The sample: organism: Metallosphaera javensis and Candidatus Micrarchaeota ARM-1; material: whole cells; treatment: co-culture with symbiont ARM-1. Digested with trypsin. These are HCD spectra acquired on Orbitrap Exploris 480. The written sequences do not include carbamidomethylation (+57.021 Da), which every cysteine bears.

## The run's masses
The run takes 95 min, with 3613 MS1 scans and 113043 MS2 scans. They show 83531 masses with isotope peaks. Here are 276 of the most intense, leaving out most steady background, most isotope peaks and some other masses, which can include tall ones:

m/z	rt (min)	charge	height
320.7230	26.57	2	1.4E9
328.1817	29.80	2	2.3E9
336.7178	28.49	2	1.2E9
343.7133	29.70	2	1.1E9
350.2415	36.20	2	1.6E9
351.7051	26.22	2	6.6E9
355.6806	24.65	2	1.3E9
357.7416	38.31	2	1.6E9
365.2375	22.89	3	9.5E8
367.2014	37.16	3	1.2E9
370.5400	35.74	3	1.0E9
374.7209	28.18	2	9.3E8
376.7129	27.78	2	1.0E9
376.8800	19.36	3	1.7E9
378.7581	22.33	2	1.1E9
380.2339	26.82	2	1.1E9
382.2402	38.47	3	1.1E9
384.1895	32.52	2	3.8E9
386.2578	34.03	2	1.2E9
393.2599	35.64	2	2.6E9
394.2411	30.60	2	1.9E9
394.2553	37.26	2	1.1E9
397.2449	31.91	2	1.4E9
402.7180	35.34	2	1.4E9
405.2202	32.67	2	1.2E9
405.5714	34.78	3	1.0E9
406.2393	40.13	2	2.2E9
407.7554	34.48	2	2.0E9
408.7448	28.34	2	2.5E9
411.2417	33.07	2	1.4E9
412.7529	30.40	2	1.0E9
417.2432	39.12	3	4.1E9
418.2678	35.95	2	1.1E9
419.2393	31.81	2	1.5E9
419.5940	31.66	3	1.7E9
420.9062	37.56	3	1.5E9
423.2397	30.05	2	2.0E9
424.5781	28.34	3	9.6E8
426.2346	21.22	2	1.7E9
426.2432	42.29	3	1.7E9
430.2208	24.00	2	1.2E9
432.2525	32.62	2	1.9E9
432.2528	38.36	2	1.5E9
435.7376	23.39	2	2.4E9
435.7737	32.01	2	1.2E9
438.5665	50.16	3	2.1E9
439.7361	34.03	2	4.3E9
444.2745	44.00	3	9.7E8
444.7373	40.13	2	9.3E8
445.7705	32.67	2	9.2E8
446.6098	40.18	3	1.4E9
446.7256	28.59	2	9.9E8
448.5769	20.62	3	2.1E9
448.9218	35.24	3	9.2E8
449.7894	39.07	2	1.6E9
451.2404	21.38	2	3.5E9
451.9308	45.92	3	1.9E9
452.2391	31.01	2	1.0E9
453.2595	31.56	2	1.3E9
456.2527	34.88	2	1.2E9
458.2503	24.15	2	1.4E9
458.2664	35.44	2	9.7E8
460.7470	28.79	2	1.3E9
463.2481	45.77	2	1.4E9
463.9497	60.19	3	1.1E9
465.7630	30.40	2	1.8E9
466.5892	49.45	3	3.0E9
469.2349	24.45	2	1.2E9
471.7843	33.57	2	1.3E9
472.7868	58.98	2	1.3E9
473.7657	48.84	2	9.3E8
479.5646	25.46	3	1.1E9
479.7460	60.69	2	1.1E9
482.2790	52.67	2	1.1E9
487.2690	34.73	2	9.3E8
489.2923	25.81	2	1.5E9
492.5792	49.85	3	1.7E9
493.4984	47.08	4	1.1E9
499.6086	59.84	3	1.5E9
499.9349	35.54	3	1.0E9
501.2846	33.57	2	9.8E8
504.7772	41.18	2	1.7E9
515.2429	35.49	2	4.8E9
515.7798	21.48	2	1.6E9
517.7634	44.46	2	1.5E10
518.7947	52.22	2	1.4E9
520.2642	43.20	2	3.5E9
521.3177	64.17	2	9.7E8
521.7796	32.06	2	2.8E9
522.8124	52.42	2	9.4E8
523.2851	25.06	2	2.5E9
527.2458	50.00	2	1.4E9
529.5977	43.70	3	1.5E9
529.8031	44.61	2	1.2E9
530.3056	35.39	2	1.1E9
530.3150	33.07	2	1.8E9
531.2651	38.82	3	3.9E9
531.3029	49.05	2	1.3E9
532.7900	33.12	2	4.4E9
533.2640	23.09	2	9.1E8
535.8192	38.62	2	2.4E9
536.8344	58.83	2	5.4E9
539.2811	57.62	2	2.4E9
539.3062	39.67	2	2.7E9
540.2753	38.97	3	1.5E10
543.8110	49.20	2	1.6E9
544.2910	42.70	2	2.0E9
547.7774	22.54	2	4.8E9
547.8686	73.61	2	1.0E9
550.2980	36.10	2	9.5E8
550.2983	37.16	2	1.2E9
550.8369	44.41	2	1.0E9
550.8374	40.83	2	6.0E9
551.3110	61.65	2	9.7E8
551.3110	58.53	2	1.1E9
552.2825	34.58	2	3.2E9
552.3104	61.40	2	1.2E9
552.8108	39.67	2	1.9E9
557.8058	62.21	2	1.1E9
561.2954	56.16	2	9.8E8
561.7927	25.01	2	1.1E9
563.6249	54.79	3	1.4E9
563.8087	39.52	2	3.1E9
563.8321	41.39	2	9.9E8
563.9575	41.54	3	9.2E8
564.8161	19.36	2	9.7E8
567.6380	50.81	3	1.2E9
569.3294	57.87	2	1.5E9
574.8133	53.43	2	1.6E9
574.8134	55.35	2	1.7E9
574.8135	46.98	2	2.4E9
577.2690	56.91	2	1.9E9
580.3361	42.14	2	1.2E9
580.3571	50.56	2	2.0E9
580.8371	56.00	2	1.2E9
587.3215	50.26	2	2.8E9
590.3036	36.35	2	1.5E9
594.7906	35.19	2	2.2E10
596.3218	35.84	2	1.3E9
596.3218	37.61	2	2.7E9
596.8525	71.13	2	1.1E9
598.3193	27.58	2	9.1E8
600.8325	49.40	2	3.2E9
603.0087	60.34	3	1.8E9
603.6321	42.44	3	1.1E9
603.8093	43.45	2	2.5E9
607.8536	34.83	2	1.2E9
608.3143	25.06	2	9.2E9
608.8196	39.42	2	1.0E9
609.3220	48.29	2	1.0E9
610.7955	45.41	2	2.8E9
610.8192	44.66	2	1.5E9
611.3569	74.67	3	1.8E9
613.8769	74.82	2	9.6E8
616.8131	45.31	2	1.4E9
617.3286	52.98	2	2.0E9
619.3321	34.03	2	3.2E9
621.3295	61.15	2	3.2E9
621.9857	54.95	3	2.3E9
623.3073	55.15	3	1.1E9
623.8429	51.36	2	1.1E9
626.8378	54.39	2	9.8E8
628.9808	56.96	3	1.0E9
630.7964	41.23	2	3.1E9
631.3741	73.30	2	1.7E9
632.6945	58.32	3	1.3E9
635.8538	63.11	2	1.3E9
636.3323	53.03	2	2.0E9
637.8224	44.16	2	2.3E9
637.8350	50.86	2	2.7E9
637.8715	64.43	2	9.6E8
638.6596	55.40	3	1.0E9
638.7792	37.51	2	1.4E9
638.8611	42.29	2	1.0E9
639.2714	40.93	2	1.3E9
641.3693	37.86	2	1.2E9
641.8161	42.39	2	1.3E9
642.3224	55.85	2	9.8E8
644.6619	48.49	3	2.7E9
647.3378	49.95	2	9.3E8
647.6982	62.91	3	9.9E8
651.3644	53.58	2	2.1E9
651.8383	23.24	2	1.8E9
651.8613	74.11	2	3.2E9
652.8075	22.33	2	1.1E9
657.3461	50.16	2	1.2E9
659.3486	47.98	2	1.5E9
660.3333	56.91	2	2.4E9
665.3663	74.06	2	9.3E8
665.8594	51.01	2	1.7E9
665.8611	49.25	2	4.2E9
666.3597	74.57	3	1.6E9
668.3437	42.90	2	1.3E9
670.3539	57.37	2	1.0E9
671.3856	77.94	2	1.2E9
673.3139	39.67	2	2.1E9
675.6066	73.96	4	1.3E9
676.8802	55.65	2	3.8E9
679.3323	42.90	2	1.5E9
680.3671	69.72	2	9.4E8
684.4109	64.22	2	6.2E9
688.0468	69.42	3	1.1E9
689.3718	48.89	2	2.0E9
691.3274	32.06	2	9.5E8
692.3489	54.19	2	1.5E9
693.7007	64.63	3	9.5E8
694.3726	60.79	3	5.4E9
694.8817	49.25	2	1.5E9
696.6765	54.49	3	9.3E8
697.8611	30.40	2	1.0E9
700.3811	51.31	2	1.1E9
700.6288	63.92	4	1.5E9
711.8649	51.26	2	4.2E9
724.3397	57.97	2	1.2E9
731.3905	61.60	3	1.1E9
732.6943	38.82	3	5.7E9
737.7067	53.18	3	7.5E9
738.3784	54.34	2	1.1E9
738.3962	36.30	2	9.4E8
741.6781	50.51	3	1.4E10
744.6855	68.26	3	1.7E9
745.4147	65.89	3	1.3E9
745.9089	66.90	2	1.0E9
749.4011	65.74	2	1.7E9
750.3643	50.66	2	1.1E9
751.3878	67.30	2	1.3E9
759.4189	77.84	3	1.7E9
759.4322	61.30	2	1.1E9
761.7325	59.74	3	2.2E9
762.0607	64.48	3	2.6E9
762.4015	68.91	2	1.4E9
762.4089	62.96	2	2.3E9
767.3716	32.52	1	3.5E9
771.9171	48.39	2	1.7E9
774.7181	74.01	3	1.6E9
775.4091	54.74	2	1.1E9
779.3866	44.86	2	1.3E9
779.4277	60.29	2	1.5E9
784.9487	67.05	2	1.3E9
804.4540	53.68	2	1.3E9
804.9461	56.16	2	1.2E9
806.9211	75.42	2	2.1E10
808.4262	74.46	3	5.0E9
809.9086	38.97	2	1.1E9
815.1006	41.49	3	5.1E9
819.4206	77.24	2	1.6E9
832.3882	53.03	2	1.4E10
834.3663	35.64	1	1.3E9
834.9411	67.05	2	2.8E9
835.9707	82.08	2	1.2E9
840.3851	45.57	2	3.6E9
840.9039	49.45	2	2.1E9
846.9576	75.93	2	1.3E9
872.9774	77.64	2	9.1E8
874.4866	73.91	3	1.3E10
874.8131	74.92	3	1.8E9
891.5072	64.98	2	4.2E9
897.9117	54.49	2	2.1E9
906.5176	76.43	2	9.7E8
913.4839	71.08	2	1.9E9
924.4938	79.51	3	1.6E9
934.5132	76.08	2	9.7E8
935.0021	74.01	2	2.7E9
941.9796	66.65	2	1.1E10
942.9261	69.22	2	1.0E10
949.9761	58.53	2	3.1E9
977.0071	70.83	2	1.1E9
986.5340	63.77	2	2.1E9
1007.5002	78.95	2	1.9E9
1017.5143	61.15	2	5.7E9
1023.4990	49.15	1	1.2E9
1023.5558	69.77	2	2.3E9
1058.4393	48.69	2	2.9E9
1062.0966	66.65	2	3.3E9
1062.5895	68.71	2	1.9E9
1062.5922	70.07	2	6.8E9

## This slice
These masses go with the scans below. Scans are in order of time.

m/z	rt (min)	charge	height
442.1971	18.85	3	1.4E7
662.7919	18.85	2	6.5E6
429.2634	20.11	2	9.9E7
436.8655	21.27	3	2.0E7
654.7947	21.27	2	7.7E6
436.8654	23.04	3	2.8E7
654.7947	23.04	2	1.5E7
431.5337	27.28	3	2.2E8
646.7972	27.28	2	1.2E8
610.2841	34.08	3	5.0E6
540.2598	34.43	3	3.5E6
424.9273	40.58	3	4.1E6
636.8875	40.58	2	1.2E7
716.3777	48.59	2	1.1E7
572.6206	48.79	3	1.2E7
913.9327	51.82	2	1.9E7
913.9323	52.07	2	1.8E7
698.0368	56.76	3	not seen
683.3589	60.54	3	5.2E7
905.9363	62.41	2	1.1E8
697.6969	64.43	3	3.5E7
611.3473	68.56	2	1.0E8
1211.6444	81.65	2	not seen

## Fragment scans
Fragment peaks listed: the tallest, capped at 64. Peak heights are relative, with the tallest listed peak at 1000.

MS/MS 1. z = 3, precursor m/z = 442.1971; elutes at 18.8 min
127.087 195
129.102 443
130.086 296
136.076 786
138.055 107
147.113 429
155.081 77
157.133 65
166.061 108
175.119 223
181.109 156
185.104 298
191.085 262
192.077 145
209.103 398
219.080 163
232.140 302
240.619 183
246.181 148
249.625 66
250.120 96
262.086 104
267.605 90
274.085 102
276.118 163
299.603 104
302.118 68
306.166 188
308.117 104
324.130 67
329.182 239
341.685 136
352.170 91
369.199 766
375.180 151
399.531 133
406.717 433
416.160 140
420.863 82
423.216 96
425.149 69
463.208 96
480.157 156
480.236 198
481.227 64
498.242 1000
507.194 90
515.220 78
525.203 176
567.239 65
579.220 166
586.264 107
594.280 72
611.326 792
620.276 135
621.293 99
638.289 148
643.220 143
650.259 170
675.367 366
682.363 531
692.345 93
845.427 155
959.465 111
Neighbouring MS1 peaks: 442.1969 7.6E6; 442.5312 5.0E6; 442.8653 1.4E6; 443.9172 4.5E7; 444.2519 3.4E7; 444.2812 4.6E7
Assignment: M(+15.99)AM(+15.99)NYAIEHGR
How sure: 99%
Fragment matches: {"136.076": "Imm-Y", "155.081": "b2-64", "175.119": "y1", "185.104": "y3^2", "191.085": "a2", "219.080": "b2", "232.140": "y2", "240.619": "y4-18^2", "249.625": "y4^2", "262.086": "internal M(+15.99)N", "302.118": "b3-64", "306.166": "y5^2", "324.130": "internal EHG", "341.685": "y6^2", "352.170": "y3-17", "369.199": "y3", "416.160": "b4-64", "420.863": "p-64^3", "423.216": "y7^2", "425.149": "internal M(+15.99)NY", "480.157": "b4", "480.236": "y8^2", "498.242": "y4", "579.220": "b5-64", "611.326": "y5", "643.220": "b5", "650.259": "b6-64", "682.363": "y6", "845.427": "y7", "959.465": "y8"}

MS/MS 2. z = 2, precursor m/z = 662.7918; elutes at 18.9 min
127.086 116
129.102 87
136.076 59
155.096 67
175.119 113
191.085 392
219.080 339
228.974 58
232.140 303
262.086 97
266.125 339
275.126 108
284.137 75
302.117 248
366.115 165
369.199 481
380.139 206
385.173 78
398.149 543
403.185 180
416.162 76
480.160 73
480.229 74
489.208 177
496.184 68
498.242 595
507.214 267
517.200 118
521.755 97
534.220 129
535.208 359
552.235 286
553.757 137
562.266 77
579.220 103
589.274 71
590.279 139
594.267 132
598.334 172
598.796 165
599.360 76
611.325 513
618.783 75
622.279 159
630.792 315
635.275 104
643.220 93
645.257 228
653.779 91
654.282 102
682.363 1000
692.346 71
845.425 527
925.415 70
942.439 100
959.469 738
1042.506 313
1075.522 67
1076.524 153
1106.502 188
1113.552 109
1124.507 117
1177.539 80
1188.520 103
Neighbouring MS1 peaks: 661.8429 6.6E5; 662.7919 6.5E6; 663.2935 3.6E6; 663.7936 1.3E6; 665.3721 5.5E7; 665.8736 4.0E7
Same neutral mass as scan 1, at another charge and at about the same time. The peaks in common include scan 1's y1, y2, y3, y4, y5, y6, y7 and y8.
Assignment: M(+15.99)AM(+15.99)NYAIEHGR
How sure: 99%
Fragment matches: {"136.076": "Imm-Y", "175.119": "y1", "191.085": "a2", "219.080": "b2", "232.140": "y2", "262.086": "internal M(+15.99)N", "302.117": "b3-64", "366.115": "b3", "369.199": "y3", "416.162": "b4-64", "480.160": "b4", "480.229": "y4-18", "496.184": "internal AM(+15.99)NY", "498.242": "y4", "521.755": "y9-64^2", "553.757": "y9^2", "579.220": "b5-64", "589.274": "y10^2", "611.325": "y5", "630.792": "p-64^2", "643.220": "b5", "654.282": "p-17^2", "682.363": "y6", "845.425": "y7", "942.439": "y8-17", "959.469": "y8", "1042.506": "y9-64", "1106.502": "y9", "1177.539": "y10"}

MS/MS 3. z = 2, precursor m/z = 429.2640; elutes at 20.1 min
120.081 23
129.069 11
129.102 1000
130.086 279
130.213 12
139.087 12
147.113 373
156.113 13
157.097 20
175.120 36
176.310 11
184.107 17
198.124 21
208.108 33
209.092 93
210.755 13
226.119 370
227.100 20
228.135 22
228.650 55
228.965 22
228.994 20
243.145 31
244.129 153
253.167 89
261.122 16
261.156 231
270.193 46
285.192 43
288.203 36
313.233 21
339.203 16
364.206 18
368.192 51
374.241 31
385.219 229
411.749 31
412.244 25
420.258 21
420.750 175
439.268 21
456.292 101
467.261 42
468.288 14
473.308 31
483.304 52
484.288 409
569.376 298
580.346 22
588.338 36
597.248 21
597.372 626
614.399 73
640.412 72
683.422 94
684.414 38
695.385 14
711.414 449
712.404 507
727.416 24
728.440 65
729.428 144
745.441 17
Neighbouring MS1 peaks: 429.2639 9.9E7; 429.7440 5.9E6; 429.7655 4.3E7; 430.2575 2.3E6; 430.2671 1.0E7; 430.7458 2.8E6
Assignment: LRDVLNK
How sure: 99%
Fragment matches: {"129.102": "y1-18", "130.086": "y1-17", "147.113": "y1", "228.135": "internal LN", "243.145": "y2-18", "244.129": "y2-17", "253.167": "b2-17", "261.156": "y2", "270.193": "b2", "364.206": "y6-17^2", "368.192": "b3-17", "374.241": "y3", "385.219": "b3", "420.258": "p-18^2", "420.750": "p-17^2", "456.292": "a4", "467.261": "b4-17", "473.308": "y4", "484.288": "b4", "569.376": "a5", "580.346": "b5-17", "588.338": "y5", "597.372": "b5", "683.422": "a6", "711.414": "b6", "727.416": "y6-17"}

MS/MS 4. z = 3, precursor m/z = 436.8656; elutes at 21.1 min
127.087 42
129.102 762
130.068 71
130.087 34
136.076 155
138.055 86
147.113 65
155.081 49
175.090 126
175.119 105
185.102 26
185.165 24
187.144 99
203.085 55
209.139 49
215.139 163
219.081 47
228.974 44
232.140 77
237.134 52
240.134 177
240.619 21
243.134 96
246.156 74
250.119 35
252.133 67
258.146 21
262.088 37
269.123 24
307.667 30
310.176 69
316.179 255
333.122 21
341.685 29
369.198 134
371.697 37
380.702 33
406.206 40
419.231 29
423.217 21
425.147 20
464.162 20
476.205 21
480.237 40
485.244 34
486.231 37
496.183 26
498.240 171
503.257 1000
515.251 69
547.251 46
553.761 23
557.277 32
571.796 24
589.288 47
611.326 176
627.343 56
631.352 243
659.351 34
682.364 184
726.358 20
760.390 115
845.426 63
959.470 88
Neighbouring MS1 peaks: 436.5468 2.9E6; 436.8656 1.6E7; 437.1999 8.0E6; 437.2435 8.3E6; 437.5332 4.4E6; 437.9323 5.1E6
Relative to scan 2, this peptide measures about 15.99 Da lighter. The peaks in common include that scan's y2, y3, y4, y5, y6, y7, y8 and y9^2. Shifted by that mass: that scan's b2 to 203.085, b4 to 464.162.
Assignment: MAM(+15.99)NYAIEHGR
How sure: 80%
Next best: M(+15.99)AMNYAIEHGR, 15%
Fragment matches, assuming the first: {"136.076": "Imm-Y", "175.090": "a2", "175.119": "y1", "185.102": "y3^2", "203.085": "b2", "232.140": "y2", "240.619": "y4-18^2", "333.122": "internal AM(+15.99)N", "341.685": "y6^2", "369.198": "y3", "423.217": "y7^2", "425.147": "internal M(+15.99)NY", "464.162": "b4", "480.237": "y8^2", "496.183": "internal AM(+15.99)NY", "498.240": "y4", "553.761": "y9^2", "611.326": "y5", "682.364": "y6", "845.426": "y7", "959.470": "y8"}

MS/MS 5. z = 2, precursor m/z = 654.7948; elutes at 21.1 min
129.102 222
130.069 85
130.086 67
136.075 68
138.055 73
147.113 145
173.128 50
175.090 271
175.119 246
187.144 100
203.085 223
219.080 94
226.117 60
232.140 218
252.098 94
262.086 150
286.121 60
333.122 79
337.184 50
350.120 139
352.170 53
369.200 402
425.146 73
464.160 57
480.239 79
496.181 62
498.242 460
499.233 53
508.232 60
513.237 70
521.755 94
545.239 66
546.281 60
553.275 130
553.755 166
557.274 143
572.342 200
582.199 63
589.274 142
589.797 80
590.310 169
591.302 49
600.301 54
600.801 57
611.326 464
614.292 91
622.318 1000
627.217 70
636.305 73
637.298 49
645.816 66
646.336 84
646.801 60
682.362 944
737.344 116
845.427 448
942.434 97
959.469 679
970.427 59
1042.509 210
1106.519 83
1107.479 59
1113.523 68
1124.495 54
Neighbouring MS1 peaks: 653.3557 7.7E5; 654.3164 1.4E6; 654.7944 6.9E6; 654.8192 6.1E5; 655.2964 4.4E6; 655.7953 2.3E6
Compared with scan 2, this peptide measures about 15.99 Da lighter. Recurring here: that scan's y3, y4, y5, y6, y7, y8, y9^2 and y10^2. Moved by the same mass: that scan's b2 to 203.085, b3 to 350.120, b4 to 464.160.
Assignment: MAM(+15.99)NYAIEHGR
How sure: 99%
Fragment matches: {"136.075": "Imm-Y", "175.090": "a2", "175.119": "y1", "203.085": "b2", "219.080": "internal AM(+15.99)", "232.140": "y2", "262.086": "internal M(+15.99)N", "286.121": "b3-64", "333.122": "internal AM(+15.99)N", "350.120": "b3", "352.170": "y3-17", "369.200": "y3", "425.146": "internal M(+15.99)NY", "464.160": "b4", "480.239": "y8^2", "498.242": "y4", "521.755": "y9-64^2", "545.239": "y9-17^2", "553.755": "y9^2", "557.274": "y10-64^2", "589.274": "y10^2", "611.326": "y5", "682.362": "y6", "845.427": "y7", "942.434": "y8-17", "959.469": "y8", "1042.509": "y9-64"}

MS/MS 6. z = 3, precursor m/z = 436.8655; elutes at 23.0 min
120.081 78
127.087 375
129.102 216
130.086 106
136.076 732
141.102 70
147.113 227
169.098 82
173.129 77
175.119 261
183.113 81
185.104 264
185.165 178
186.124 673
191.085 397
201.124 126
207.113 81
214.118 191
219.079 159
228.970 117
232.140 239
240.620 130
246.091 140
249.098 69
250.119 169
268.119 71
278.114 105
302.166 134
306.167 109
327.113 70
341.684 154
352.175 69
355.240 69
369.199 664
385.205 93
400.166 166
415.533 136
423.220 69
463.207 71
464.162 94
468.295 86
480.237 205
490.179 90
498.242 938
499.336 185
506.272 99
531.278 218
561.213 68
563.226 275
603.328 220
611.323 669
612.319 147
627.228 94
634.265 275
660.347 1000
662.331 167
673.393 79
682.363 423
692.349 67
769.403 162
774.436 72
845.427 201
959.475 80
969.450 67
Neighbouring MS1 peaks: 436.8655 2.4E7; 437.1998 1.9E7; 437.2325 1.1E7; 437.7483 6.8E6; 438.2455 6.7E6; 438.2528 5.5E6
Same neutral mass as scan 5, at another charge, but 2 min later. A modification may sit on another residue here, which would move the fragments between the two sites. Recurring here: that scan's y2, y3, y4, y5, y6, y7, y8 and y8^2.
Assignment: M(+15.99)AMNYAIEHGR
How sure: 95%
Fragment matches: {"136.076": "Imm-Y", "175.119": "y1", "185.104": "y3^2", "191.085": "a2", "219.079": "b2", "232.140": "y2", "240.620": "y4-18^2", "246.091": "internal MN", "250.119": "internal NY-28", "278.114": "internal NY", "306.167": "y5^2", "341.684": "y6^2", "352.175": "y3-17", "369.199": "y3", "400.166": "b4-64", "415.533": "p-64^3", "423.220": "y7^2", "464.162": "b4", "480.237": "y8^2", "498.242": "y4", "563.226": "b5-64", "611.323": "y5", "627.228": "b5", "634.265": "b6-64", "682.363": "y6", "845.427": "y7", "959.475": "y8"}

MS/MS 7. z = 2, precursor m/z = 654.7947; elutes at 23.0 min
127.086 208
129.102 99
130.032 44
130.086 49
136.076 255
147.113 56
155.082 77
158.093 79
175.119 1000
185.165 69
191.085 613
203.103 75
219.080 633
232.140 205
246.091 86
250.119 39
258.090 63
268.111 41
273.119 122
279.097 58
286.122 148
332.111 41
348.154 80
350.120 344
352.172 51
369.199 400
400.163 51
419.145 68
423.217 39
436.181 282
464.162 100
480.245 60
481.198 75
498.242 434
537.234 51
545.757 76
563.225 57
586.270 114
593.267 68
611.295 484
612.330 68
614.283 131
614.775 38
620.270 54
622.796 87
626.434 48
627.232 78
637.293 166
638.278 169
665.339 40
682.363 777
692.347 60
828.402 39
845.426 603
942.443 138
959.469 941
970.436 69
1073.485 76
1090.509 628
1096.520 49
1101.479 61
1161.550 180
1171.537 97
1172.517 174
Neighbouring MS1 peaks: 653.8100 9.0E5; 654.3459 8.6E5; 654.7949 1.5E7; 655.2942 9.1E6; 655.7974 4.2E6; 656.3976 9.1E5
The same neutral mass as scan 6, in a different charge state and at about the same time. The peaks in common include scan 6's y1, y2, y3, y4, y6, y7, y7^2 and y8.
Assignment: M(+15.99)AMNYAIEHGR
How sure: 99%
Fragment matches: {"136.076": "Imm-Y", "155.082": "b2-64", "158.093": "y1-17", "175.119": "y1", "191.085": "a2", "219.080": "b2", "232.140": "y2", "246.091": "internal MN", "286.122": "b3-64", "332.111": "b3-18", "350.120": "b3", "352.172": "y3-17", "369.199": "y3", "400.163": "b4-64", "423.217": "y7^2", "464.162": "b4", "498.242": "y4", "545.757": "y9^2", "563.225": "b5-64", "622.796": "p-64^2", "627.232": "b5", "665.339": "y6-17", "682.363": "y6", "828.402": "y7-17", "845.426": "y7", "942.443": "y8-17", "959.469": "y8", "1073.485": "y9-17", "1090.509": "y9", "1161.550": "y10"}

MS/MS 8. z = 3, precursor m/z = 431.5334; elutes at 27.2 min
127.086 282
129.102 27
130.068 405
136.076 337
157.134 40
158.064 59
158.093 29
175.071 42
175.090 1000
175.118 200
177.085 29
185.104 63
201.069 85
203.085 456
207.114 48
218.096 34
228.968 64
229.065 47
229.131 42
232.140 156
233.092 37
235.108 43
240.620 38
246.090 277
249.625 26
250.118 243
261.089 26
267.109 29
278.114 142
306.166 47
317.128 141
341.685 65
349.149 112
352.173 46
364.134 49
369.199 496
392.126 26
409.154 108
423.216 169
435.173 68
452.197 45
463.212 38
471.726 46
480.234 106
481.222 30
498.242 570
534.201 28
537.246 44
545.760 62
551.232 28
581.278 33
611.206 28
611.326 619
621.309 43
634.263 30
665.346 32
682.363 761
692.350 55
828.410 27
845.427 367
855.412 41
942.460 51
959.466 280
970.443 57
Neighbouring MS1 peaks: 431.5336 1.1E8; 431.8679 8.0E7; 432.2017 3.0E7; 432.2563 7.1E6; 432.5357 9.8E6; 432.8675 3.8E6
Against scan 6, this peptide measures about 16.00 Da lighter. Shared peaks include that scan's y5, y5^2, y6, y6^2, y7, y7^2, y8 and y8^2. Moved by the same mass: that scan's b2 to 203.085.
Assignment: MAMNYAIEHGR
How sure: 99%
Fragment matches: {"136.076": "Imm-Y", "158.093": "y1-17", "175.090": "a2", "175.118": "y1", "185.104": "y3^2", "203.085": "b2", "207.114": "internal YA-28", "218.096": "internal MN-28", "232.140": "y2", "235.108": "internal YA", "240.620": "y4-18^2", "246.090": "internal MN", "249.625": "y4^2", "250.118": "internal NY-28", "267.109": "internal EH", "278.114": "internal NY", "306.166": "y5^2", "317.128": "internal AMN", "341.685": "y6^2", "349.149": "internal NYA", "352.173": "y3-17", "369.199": "y3", "409.154": "internal MNY", "423.216": "y7^2", "471.726": "y8-17^2", "480.234": "y8^2", "481.222": "y4-17", "498.242": "y4", "537.246": "y9-17^2", "545.760": "y9^2", "551.232": "b10-17^2", "581.278": "y10^2", "611.326": "y5", "682.363": "y6", "828.410": "y7-17", "845.427": "y7", "959.466": "y8"}

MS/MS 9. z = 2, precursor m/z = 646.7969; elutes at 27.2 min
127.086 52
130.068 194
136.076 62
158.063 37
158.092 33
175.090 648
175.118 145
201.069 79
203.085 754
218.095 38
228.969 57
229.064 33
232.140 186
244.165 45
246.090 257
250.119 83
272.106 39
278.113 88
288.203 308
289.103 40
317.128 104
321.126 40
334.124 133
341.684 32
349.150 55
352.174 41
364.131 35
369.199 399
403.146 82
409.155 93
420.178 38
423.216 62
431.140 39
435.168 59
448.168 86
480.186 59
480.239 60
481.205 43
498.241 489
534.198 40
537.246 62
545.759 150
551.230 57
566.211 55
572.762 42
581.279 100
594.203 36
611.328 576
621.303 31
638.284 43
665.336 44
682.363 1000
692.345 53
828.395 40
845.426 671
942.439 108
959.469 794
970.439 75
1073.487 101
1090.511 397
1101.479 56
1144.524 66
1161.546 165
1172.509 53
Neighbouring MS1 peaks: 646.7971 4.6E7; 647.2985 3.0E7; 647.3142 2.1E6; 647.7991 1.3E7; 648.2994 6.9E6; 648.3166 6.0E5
The same neutral mass as scan 8, at another charge and at about the same time. The peaks in common include scan 8's y6, y6^2, y7, y7^2, y8, y8^2, y9^2 and y10^2.
Assignment: MAMNYAIEHGR
How sure: 99%
Fragment matches: {"136.076": "Imm-Y", "158.092": "y1-17", "175.090": "a2", "175.118": "y1", "203.085": "b2", "218.095": "internal MN-28", "232.140": "y2", "246.090": "internal MN", "250.119": "internal NY-28", "278.113": "internal NY", "317.128": "internal AMN", "334.124": "b3", "341.684": "y6^2", "349.150": "internal NYA", "352.174": "y3-17", "369.199": "y3", "409.155": "internal MNY", "423.216": "y7^2", "431.140": "b4-17", "448.168": "b4", "480.239": "y8^2", "498.241": "y4", "537.246": "y9-17^2", "545.759": "y9^2", "551.230": "b10-17^2", "572.762": "y10-17^2", "581.279": "y10^2", "594.203": "b5-17", "611.328": "y5", "638.284": "p-17^2", "665.336": "y6-17", "682.363": "y6", "828.395": "y7-17", "845.426": "y7", "942.439": "y8-17", "959.469": "y8", "1073.487": "y9-17", "1090.511": "y9", "1144.524": "y10-17", "1161.546": "y10"}

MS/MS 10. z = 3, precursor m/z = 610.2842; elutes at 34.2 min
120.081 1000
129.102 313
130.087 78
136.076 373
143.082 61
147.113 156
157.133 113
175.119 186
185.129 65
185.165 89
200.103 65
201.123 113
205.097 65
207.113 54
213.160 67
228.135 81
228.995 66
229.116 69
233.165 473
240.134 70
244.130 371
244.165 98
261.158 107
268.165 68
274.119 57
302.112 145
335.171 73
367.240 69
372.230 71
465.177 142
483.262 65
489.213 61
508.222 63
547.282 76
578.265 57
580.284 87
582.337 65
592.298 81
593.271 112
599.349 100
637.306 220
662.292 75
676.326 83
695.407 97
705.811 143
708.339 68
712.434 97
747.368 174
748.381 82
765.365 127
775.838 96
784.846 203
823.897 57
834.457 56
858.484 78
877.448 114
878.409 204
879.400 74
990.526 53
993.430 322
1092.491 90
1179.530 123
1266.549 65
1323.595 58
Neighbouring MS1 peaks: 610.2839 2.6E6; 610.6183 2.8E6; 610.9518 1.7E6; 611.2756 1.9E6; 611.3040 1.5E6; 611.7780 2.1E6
Assignment: LFGTSGSSVDMAEDREK
How sure: 99%
Fragment matches: {"120.081": "Imm-F", "129.102": "y1-18", "130.087": "y1-17", "147.113": "y1", "205.097": "internal FG", "233.165": "a2", "261.158": "b2", "547.282": "y4", "662.292": "y12^2", "676.326": "y5", "705.811": "y13^2", "747.368": "y6", "775.838": "y15-18^2", "784.846": "y15^2", "878.409": "y7", "993.430": "y8", "1092.491": "y9", "1179.530": "y10", "1266.549": "y11", "1323.595": "y12"}

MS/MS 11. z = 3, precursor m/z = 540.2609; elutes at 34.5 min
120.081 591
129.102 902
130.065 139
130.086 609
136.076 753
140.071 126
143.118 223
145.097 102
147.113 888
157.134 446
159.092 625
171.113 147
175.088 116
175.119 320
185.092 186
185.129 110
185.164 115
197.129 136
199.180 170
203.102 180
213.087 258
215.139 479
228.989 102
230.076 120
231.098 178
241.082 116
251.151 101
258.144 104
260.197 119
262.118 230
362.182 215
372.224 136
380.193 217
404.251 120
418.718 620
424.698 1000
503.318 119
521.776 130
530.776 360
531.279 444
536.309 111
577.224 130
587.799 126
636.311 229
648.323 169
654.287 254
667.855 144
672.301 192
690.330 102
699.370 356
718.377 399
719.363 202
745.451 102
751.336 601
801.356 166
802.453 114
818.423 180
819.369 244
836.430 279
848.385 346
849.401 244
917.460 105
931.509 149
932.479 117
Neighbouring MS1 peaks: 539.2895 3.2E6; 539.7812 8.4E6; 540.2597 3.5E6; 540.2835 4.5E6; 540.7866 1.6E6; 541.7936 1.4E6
Assignment: EEWDQGEEIVKEK
How sure: 90%
Fragment matches: {"129.102": "y1-18", "130.086": "y1-17", "147.113": "y1", "159.092": "Imm-W", "231.098": "a2", "241.082": "b2-18", "258.144": "y2-18", "404.251": "y3", "503.318": "y4", "521.776": "y9-17^2", "587.799": "y10^2", "672.301": "b11^2", "745.451": "y6", "931.509": "y8"}

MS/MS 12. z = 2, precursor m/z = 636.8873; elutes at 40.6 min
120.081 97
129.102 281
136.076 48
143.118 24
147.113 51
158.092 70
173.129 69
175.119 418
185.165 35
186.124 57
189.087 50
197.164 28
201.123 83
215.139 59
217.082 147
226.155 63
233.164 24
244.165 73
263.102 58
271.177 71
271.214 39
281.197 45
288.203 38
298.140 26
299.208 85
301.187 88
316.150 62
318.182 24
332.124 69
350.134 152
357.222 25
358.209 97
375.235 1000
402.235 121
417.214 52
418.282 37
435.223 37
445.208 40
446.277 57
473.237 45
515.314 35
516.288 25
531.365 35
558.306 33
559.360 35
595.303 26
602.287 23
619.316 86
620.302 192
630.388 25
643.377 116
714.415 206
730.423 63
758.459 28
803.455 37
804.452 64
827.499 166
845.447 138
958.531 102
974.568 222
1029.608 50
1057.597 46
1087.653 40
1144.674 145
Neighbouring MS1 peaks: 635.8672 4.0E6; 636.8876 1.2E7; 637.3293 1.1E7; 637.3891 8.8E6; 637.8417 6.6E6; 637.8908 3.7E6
Assignment: KGIFLAGAITGPK
How sure: 99%
Fragment matches: {"120.081": "Imm-F", "129.102": "y1-18", "147.113": "y1", "186.124": "b2", "226.155": "y2-18", "244.165": "y2", "271.214": "a3", "281.197": "b3-18", "299.208": "b3", "301.187": "y3", "318.182": "internal GIF", "402.235": "y4", "418.282": "a4", "446.277": "b4", "515.314": "y5", "531.365": "a5", "559.360": "b5", "643.377": "y7", "714.415": "y8", "758.459": "b8", "827.499": "y9", "974.568": "y10", "1029.608": "b11", "1087.653": "y11", "1144.674": "y12"}

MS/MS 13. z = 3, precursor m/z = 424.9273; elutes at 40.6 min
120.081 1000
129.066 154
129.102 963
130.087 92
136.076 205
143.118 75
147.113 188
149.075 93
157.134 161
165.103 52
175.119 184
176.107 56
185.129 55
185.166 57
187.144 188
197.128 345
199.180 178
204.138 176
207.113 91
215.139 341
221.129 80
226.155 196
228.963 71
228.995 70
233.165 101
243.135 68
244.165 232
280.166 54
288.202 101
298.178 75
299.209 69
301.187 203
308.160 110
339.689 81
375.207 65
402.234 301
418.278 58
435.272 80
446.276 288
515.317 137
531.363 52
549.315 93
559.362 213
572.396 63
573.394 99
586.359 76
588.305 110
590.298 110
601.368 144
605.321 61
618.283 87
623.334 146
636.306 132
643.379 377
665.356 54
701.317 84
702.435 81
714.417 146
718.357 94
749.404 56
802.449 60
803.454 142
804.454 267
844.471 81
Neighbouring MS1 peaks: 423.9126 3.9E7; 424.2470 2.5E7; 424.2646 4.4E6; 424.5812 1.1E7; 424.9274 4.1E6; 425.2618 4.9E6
The same neutral mass as scan 12, in a different charge state and at about the same time. Recurring here: that scan's b5, y1, y2, y3, y4, y5, y7 and y8.
Assignment: KGIFLAGAITGPK
How sure: 99%
Fragment matches: {"120.081": "Imm-F", "129.102": "y1-18", "130.087": "y1-17", "147.113": "y1", "226.155": "y2-18", "244.165": "y2", "299.209": "b3", "301.187": "y3", "402.234": "y4", "446.276": "b4", "515.317": "y5", "531.363": "a5", "559.362": "b5", "586.359": "y6", "643.379": "y7", "714.417": "y8"}

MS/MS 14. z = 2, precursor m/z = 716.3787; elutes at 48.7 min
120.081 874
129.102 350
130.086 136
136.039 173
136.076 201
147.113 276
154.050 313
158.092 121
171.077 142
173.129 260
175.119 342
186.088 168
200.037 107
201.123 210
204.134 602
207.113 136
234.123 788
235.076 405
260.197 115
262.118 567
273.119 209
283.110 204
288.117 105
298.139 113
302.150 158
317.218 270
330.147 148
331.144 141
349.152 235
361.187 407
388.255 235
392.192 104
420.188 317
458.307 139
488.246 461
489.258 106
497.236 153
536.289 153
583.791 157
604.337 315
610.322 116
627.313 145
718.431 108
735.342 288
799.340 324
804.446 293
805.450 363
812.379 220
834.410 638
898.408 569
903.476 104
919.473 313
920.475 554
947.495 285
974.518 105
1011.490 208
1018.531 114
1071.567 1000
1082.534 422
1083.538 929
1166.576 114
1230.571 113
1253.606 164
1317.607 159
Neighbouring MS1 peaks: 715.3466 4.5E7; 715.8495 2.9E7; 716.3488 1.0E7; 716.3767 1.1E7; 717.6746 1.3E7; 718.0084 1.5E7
Assignment: NFVPAEAQISDIK
How sure: 99%
Fragment matches: {"120.081": "Imm-F", "129.102": "y1-18", "130.086": "y1-17", "147.113": "y1", "234.123": "a2", "260.197": "y2", "262.118": "b2", "298.139": "internal PAE", "361.187": "b3", "497.236": "internal PAEAQ", "536.289": "y10^2", "610.322": "internal PAEAQI", "903.476": "y8", "974.518": "y9", "1071.567": "y10"}
Apparently also in the isolation window: FSNAIVNTFM(+15.99)DR (2+, m/z 715.84): y1 175.119, b3 349.152, b4 420.188, y6 799.340, y7 898.408, y8 1011.490, y9 1082.534

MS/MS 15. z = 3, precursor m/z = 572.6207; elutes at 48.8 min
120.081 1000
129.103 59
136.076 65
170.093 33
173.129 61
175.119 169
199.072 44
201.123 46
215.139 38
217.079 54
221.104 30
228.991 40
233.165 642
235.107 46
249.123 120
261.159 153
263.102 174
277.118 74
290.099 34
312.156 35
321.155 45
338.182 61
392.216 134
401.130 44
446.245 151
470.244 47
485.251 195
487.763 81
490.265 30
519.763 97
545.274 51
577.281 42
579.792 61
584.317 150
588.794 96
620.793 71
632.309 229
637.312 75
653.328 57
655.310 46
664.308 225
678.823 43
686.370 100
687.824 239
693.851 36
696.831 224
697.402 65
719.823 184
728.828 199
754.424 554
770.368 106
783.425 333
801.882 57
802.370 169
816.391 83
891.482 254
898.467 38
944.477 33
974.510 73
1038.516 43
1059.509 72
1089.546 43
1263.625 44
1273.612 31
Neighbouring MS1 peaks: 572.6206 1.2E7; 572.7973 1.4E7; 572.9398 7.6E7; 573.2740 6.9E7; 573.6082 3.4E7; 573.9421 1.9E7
Assignment: LSEIDVDKYYESVR
How sure: 90%
Fragment matches: {"136.076": "Imm-Y", "173.129": "a2", "175.119": "y1", "201.123": "b2", "312.156": "b3-18", "490.265": "y4", "579.792": "y9^2", "637.312": "y10^2", "653.328": "y5", "693.851": "y11^2", "801.882": "y13^2", "816.391": "y6", "944.477": "y7", "1059.509": "y8", "1273.612": "y10"}

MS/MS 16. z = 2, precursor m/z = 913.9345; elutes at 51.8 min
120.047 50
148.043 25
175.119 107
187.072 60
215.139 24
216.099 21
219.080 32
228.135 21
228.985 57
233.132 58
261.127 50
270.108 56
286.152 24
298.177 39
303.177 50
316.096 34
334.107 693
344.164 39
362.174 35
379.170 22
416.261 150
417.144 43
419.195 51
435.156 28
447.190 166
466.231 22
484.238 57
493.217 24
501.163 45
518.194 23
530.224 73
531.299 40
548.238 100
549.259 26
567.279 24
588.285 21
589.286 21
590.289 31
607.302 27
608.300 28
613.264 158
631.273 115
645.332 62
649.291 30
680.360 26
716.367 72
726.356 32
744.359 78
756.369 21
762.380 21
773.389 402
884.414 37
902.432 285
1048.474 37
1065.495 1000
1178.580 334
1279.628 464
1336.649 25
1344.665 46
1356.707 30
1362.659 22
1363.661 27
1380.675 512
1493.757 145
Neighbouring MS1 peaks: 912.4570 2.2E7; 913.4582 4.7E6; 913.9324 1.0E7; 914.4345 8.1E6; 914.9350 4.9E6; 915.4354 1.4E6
Assignment: DAM(+15.99)ITTIYEGANDIQR
How sure: 99%
Fragment matches: {"175.119": "y1", "187.072": "b2", "215.139": "internal IT", "219.080": "internal AM(+15.99)", "233.132": "internal M(+15.99)I-28", "261.127": "internal M(+15.99)I", "270.108": "b3-64", "286.152": "y2-17", "303.177": "y2", "316.096": "b3-18", "334.107": "b3", "344.164": "internal M(+15.99)IT-18", "362.174": "internal M(+15.99)IT", "416.261": "y3", "419.195": "a4", "447.190": "b4", "484.238": "b5-64", "530.224": "b5-18", "548.238": "b5", "631.273": "b6-18", "645.332": "y5", "649.291": "b6", "716.367": "y6", "744.359": "b7-18", "756.369": "y7-17", "773.389": "y7", "884.414": "y8-18", "902.432": "y8", "1048.474": "y9-17", "1065.495": "y9", "1178.580": "y10", "1279.628": "y11", "1362.659": "y12-18", "1363.661": "y12-18 M+1", "1380.675": "y12", "1493.757": "y13"}

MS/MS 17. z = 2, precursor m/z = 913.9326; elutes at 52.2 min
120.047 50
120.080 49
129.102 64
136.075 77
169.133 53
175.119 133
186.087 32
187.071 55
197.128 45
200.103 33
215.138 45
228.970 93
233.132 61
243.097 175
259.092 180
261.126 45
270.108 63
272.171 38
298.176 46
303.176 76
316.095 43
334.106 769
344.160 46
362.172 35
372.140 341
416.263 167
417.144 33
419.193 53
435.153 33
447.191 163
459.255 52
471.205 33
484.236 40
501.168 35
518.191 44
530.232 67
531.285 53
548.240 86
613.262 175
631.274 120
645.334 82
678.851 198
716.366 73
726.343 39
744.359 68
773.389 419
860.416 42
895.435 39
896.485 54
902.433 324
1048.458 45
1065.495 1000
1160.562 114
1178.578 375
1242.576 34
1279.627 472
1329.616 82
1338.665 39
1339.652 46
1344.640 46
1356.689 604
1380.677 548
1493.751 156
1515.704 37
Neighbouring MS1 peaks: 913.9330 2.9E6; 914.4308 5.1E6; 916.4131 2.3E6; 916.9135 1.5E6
The same precursor as scan 16 and at about the same time. The peaks in common include that scan's y6, y7, y8, y9, y10, y11, y12 and y13.
Assignment: DAM(+15.99)ITTIYEGANDIQR
How sure: 99%
Fragment matches: {"136.075": "Imm-Y", "175.119": "y1", "186.087": "internal AN", "187.071": "b2", "197.128": "internal IT-18", "215.138": "internal IT", "233.132": "internal M(+15.99)I-28", "261.126": "internal M(+15.99)I", "270.108": "b3-64", "303.176": "y2", "316.095": "b3-18", "334.106": "b3", "362.172": "internal M(+15.99)IT", "416.263": "y3", "419.193": "a4", "447.191": "b4", "484.236": "b5-64", "530.232": "b5-18", "531.285": "y4", "548.240": "b5", "631.274": "b6-18", "645.334": "y5", "716.366": "y6", "744.359": "b7-18", "773.389": "y7", "902.433": "y8", "1065.495": "y9", "1160.562": "y10-18", "1178.578": "y10", "1279.627": "y11", "1380.677": "y12", "1493.751": "y13"}

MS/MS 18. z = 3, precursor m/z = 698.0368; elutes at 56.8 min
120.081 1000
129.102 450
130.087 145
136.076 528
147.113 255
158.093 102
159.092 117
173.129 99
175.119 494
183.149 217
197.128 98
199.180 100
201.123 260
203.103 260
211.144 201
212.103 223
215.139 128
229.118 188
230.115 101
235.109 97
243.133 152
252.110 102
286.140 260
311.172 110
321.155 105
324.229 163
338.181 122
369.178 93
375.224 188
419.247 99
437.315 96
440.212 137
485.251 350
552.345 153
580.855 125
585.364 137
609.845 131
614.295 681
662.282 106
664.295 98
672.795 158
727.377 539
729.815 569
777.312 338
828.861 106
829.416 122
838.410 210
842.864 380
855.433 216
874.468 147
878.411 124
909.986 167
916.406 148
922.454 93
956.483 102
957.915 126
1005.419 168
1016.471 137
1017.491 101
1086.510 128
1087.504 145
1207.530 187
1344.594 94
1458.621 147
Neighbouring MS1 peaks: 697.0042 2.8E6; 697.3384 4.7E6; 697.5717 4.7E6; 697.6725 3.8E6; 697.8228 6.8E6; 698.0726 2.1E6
Assignment: no reliable match

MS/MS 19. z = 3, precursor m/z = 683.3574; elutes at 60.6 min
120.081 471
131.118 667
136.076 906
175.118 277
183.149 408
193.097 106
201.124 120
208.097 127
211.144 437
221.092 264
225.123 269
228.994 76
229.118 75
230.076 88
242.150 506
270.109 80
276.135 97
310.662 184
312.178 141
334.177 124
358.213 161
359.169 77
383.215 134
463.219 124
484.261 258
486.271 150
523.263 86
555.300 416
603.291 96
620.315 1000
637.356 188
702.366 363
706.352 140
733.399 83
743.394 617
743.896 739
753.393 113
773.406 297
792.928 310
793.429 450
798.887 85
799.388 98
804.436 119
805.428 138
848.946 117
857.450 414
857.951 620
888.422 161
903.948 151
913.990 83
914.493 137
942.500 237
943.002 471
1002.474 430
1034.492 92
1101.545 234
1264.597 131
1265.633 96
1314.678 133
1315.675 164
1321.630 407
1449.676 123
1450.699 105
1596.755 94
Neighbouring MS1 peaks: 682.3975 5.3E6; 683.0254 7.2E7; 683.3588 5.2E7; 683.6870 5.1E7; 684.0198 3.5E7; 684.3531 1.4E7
Assignment: LAPLFDIYINDAFATAHR
How sure: 99%
Fragment matches: {"120.081": "Imm-F", "136.076": "Imm-Y", "175.118": "y1", "312.178": "y2", "358.213": "internal PLF", "383.215": "y3", "484.261": "y4", "555.300": "y5", "702.366": "y6", "773.406": "y7", "1002.474": "y9"}

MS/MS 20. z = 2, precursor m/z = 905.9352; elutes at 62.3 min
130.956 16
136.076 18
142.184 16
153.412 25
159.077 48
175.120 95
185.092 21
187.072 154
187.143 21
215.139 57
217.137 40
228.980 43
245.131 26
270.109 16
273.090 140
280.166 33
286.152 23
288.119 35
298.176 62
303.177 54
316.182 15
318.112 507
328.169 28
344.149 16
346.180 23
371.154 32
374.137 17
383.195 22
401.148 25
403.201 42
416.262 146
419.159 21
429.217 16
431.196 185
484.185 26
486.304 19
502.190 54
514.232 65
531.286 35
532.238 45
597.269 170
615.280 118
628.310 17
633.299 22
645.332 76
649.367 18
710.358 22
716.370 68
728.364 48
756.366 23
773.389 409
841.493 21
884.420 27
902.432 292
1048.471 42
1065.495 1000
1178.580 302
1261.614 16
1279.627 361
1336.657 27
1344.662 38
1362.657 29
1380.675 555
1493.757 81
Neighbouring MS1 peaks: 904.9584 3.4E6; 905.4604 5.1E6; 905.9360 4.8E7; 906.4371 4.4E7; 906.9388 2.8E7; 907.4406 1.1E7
Against scan 17, the neutral mass is about 15.99 Da lighter. Shared peaks include that scan's y6, y7, y8, y9, y10, y11, y12 and y13. Moved by the same mass: that scan's b3 to 318.112, b4 to 431.196, b5 to 532.238.
Assignment: DAMITTIYEGANDIQR
How sure: 99%
Fragment matches: {"136.076": "Imm-Y", "159.077": "a2", "175.120": "y1", "187.072": "b2", "187.143": "internal IT-28", "215.139": "internal IT", "217.137": "internal MI-28", "245.131": "internal MI", "286.152": "y2-17", "303.177": "y2", "318.112": "b3", "328.169": "internal MIT-18", "346.180": "internal MIT", "403.201": "a4", "416.262": "y3", "431.196": "b4", "514.232": "b5-18", "531.286": "y4", "532.238": "b5", "615.280": "b6-18", "628.310": "y5-17", "645.332": "y5", "716.370": "y6", "728.364": "b7-18", "756.366": "y7-17", "773.389": "y7", "884.420": "y8-18", "902.432": "y8", "1048.471": "y9-17", "1065.495": "y9", "1178.580": "y10", "1261.614": "y11-18", "1279.627": "y11", "1362.657": "y12-18", "1380.675": "y12", "1493.757": "y13"}

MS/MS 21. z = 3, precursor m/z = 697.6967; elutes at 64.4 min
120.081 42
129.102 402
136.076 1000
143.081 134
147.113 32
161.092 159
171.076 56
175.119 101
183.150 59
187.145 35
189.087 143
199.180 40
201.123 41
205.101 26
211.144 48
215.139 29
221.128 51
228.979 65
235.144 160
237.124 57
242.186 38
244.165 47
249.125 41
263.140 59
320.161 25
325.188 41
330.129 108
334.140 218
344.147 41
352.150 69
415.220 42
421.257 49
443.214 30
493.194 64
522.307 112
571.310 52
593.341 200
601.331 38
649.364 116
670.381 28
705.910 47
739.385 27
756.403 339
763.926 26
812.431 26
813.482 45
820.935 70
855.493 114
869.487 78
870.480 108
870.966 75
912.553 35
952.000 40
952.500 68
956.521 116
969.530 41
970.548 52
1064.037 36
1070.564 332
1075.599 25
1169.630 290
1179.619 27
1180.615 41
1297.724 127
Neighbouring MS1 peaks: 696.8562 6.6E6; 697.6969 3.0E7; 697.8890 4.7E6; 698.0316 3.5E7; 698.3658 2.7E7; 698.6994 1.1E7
Assignment: STYVDDIKVNSLYATFVR
How sure: 99%
Fragment matches: {"120.081": "Imm-F", "136.076": "Imm-Y", "161.092": "a2", "171.076": "b2-18", "175.119": "y1", "189.087": "b2", "201.123": "internal SL", "221.128": "internal TF-28", "235.144": "internal YV-28", "242.186": "internal IK", "249.125": "internal TF", "263.140": "internal YV", "320.161": "internal ATF", "330.129": "internal VDD", "334.140": "b3-18", "344.147": "internal DDI", "352.150": "b3", "421.257": "y3", "443.214": "internal VDDI", "493.194": "internal YVDD", "522.307": "y4", "593.341": "y5", "649.364": "y11^2", "705.910": "y12^2", "739.385": "y6-17", "756.403": "y6", "820.935": "y14^2", "869.487": "y7", "952.000": "y16^2", "952.500": "y16^2 M+1", "956.521": "y8", "1070.564": "y9", "1169.630": "y10", "1297.724": "y11"}

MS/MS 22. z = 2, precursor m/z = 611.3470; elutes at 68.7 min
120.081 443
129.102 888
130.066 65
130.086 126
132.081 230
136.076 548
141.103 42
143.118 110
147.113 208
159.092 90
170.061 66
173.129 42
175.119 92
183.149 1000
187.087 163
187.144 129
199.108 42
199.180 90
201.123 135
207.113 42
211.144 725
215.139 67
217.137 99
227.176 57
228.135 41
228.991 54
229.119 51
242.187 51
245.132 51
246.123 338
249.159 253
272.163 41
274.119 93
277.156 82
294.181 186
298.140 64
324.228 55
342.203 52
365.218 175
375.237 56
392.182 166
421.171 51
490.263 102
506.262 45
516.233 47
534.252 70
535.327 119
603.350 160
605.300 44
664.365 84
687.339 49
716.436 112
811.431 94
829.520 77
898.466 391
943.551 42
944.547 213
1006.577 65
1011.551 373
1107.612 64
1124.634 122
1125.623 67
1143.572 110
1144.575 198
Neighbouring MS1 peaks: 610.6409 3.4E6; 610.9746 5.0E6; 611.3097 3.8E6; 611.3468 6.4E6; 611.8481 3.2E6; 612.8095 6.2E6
Assignment: PLISFEGIAFK
How sure: 99%
Fragment matches: {"120.081": "Imm-F", "129.102": "y1-18", "130.086": "y1-17", "147.113": "y1", "173.129": "internal IS-28", "183.149": "a2", "199.180": "internal LI-28", "201.123": "internal IS", "211.144": "b2", "227.176": "internal LI", "277.156": "y2-17", "294.181": "y2", "324.228": "b3", "365.218": "y3", "421.171": "internal SFEG", "535.327": "y5", "664.365": "y6", "811.431": "y7", "898.466": "y8", "1011.551": "y9", "1107.612": "y10-17", "1124.634": "y10"}

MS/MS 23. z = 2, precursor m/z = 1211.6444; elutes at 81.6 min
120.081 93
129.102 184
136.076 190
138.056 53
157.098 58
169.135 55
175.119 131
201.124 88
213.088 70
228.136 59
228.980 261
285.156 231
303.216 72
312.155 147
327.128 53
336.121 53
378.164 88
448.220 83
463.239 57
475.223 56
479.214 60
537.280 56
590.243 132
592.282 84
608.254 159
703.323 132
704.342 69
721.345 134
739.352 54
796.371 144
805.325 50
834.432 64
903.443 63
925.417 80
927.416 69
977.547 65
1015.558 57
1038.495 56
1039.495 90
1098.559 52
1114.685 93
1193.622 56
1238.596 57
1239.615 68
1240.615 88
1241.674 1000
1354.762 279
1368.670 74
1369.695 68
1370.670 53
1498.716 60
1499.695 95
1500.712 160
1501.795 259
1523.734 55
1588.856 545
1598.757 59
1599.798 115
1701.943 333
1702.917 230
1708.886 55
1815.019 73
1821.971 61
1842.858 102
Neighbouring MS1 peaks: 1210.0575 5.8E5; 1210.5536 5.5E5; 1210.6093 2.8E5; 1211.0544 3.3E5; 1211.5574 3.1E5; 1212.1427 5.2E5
Assignment: ETVYDIISFIPEVIEELEKR
How sure: 90%
Fragment matches: {"120.081": "Imm-F", "136.076": "Imm-Y", "175.119": "y1", "201.124": "internal TV", "213.088": "b2-18", "303.216": "y2", "312.155": "b3-18", "378.164": "internal VYD", "475.223": "b4-18", "479.214": "internal TVYD", "590.243": "b5-18", "608.254": "b5", "703.323": "b6-18", "721.345": "b6", "834.432": "b7", "903.443": "b8-18", "1241.674": "y10", "1354.762": "y11", "1588.856": "y13", "1701.943": "y14", "1815.019": "y15"}

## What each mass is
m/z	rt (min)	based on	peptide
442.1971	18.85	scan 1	M(+15.99)AM(+15.99)NYAIEHGR
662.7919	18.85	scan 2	M(+15.99)AM(+15.99)NYAIEHGR
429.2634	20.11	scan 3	LRDVLNK
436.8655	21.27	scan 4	MAM(+15.99)NYAIEHGR (site uncertain)
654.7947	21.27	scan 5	MAM(+15.99)NYAIEHGR
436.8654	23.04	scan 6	M(+15.99)AMNYAIEHGR
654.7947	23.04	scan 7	M(+15.99)AMNYAIEHGR
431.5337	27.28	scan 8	MAMNYAIEHGR
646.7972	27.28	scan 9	MAMNYAIEHGR
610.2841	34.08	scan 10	LFGTSGSSVDMAEDREK
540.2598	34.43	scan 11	EEWDQGEEIVKEK
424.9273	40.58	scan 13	KGIFLAGAITGPK
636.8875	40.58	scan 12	KGIFLAGAITGPK
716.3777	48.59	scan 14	NFVPAEAQISDIK
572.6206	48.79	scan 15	LSEIDVDKYYESVR
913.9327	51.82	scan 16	DAM(+15.99)ITTIYEGANDIQR
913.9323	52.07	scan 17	DAM(+15.99)ITTIYEGANDIQR
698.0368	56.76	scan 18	unknown
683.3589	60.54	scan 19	LAPLFDIYINDAFATAHR
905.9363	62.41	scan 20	DAMITTIYEGANDIQR
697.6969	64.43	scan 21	STYVDDIKVNSLYATFVR
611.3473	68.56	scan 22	PLISFEGIAFK
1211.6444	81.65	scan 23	ETVYDIISFIPEVIEELEKR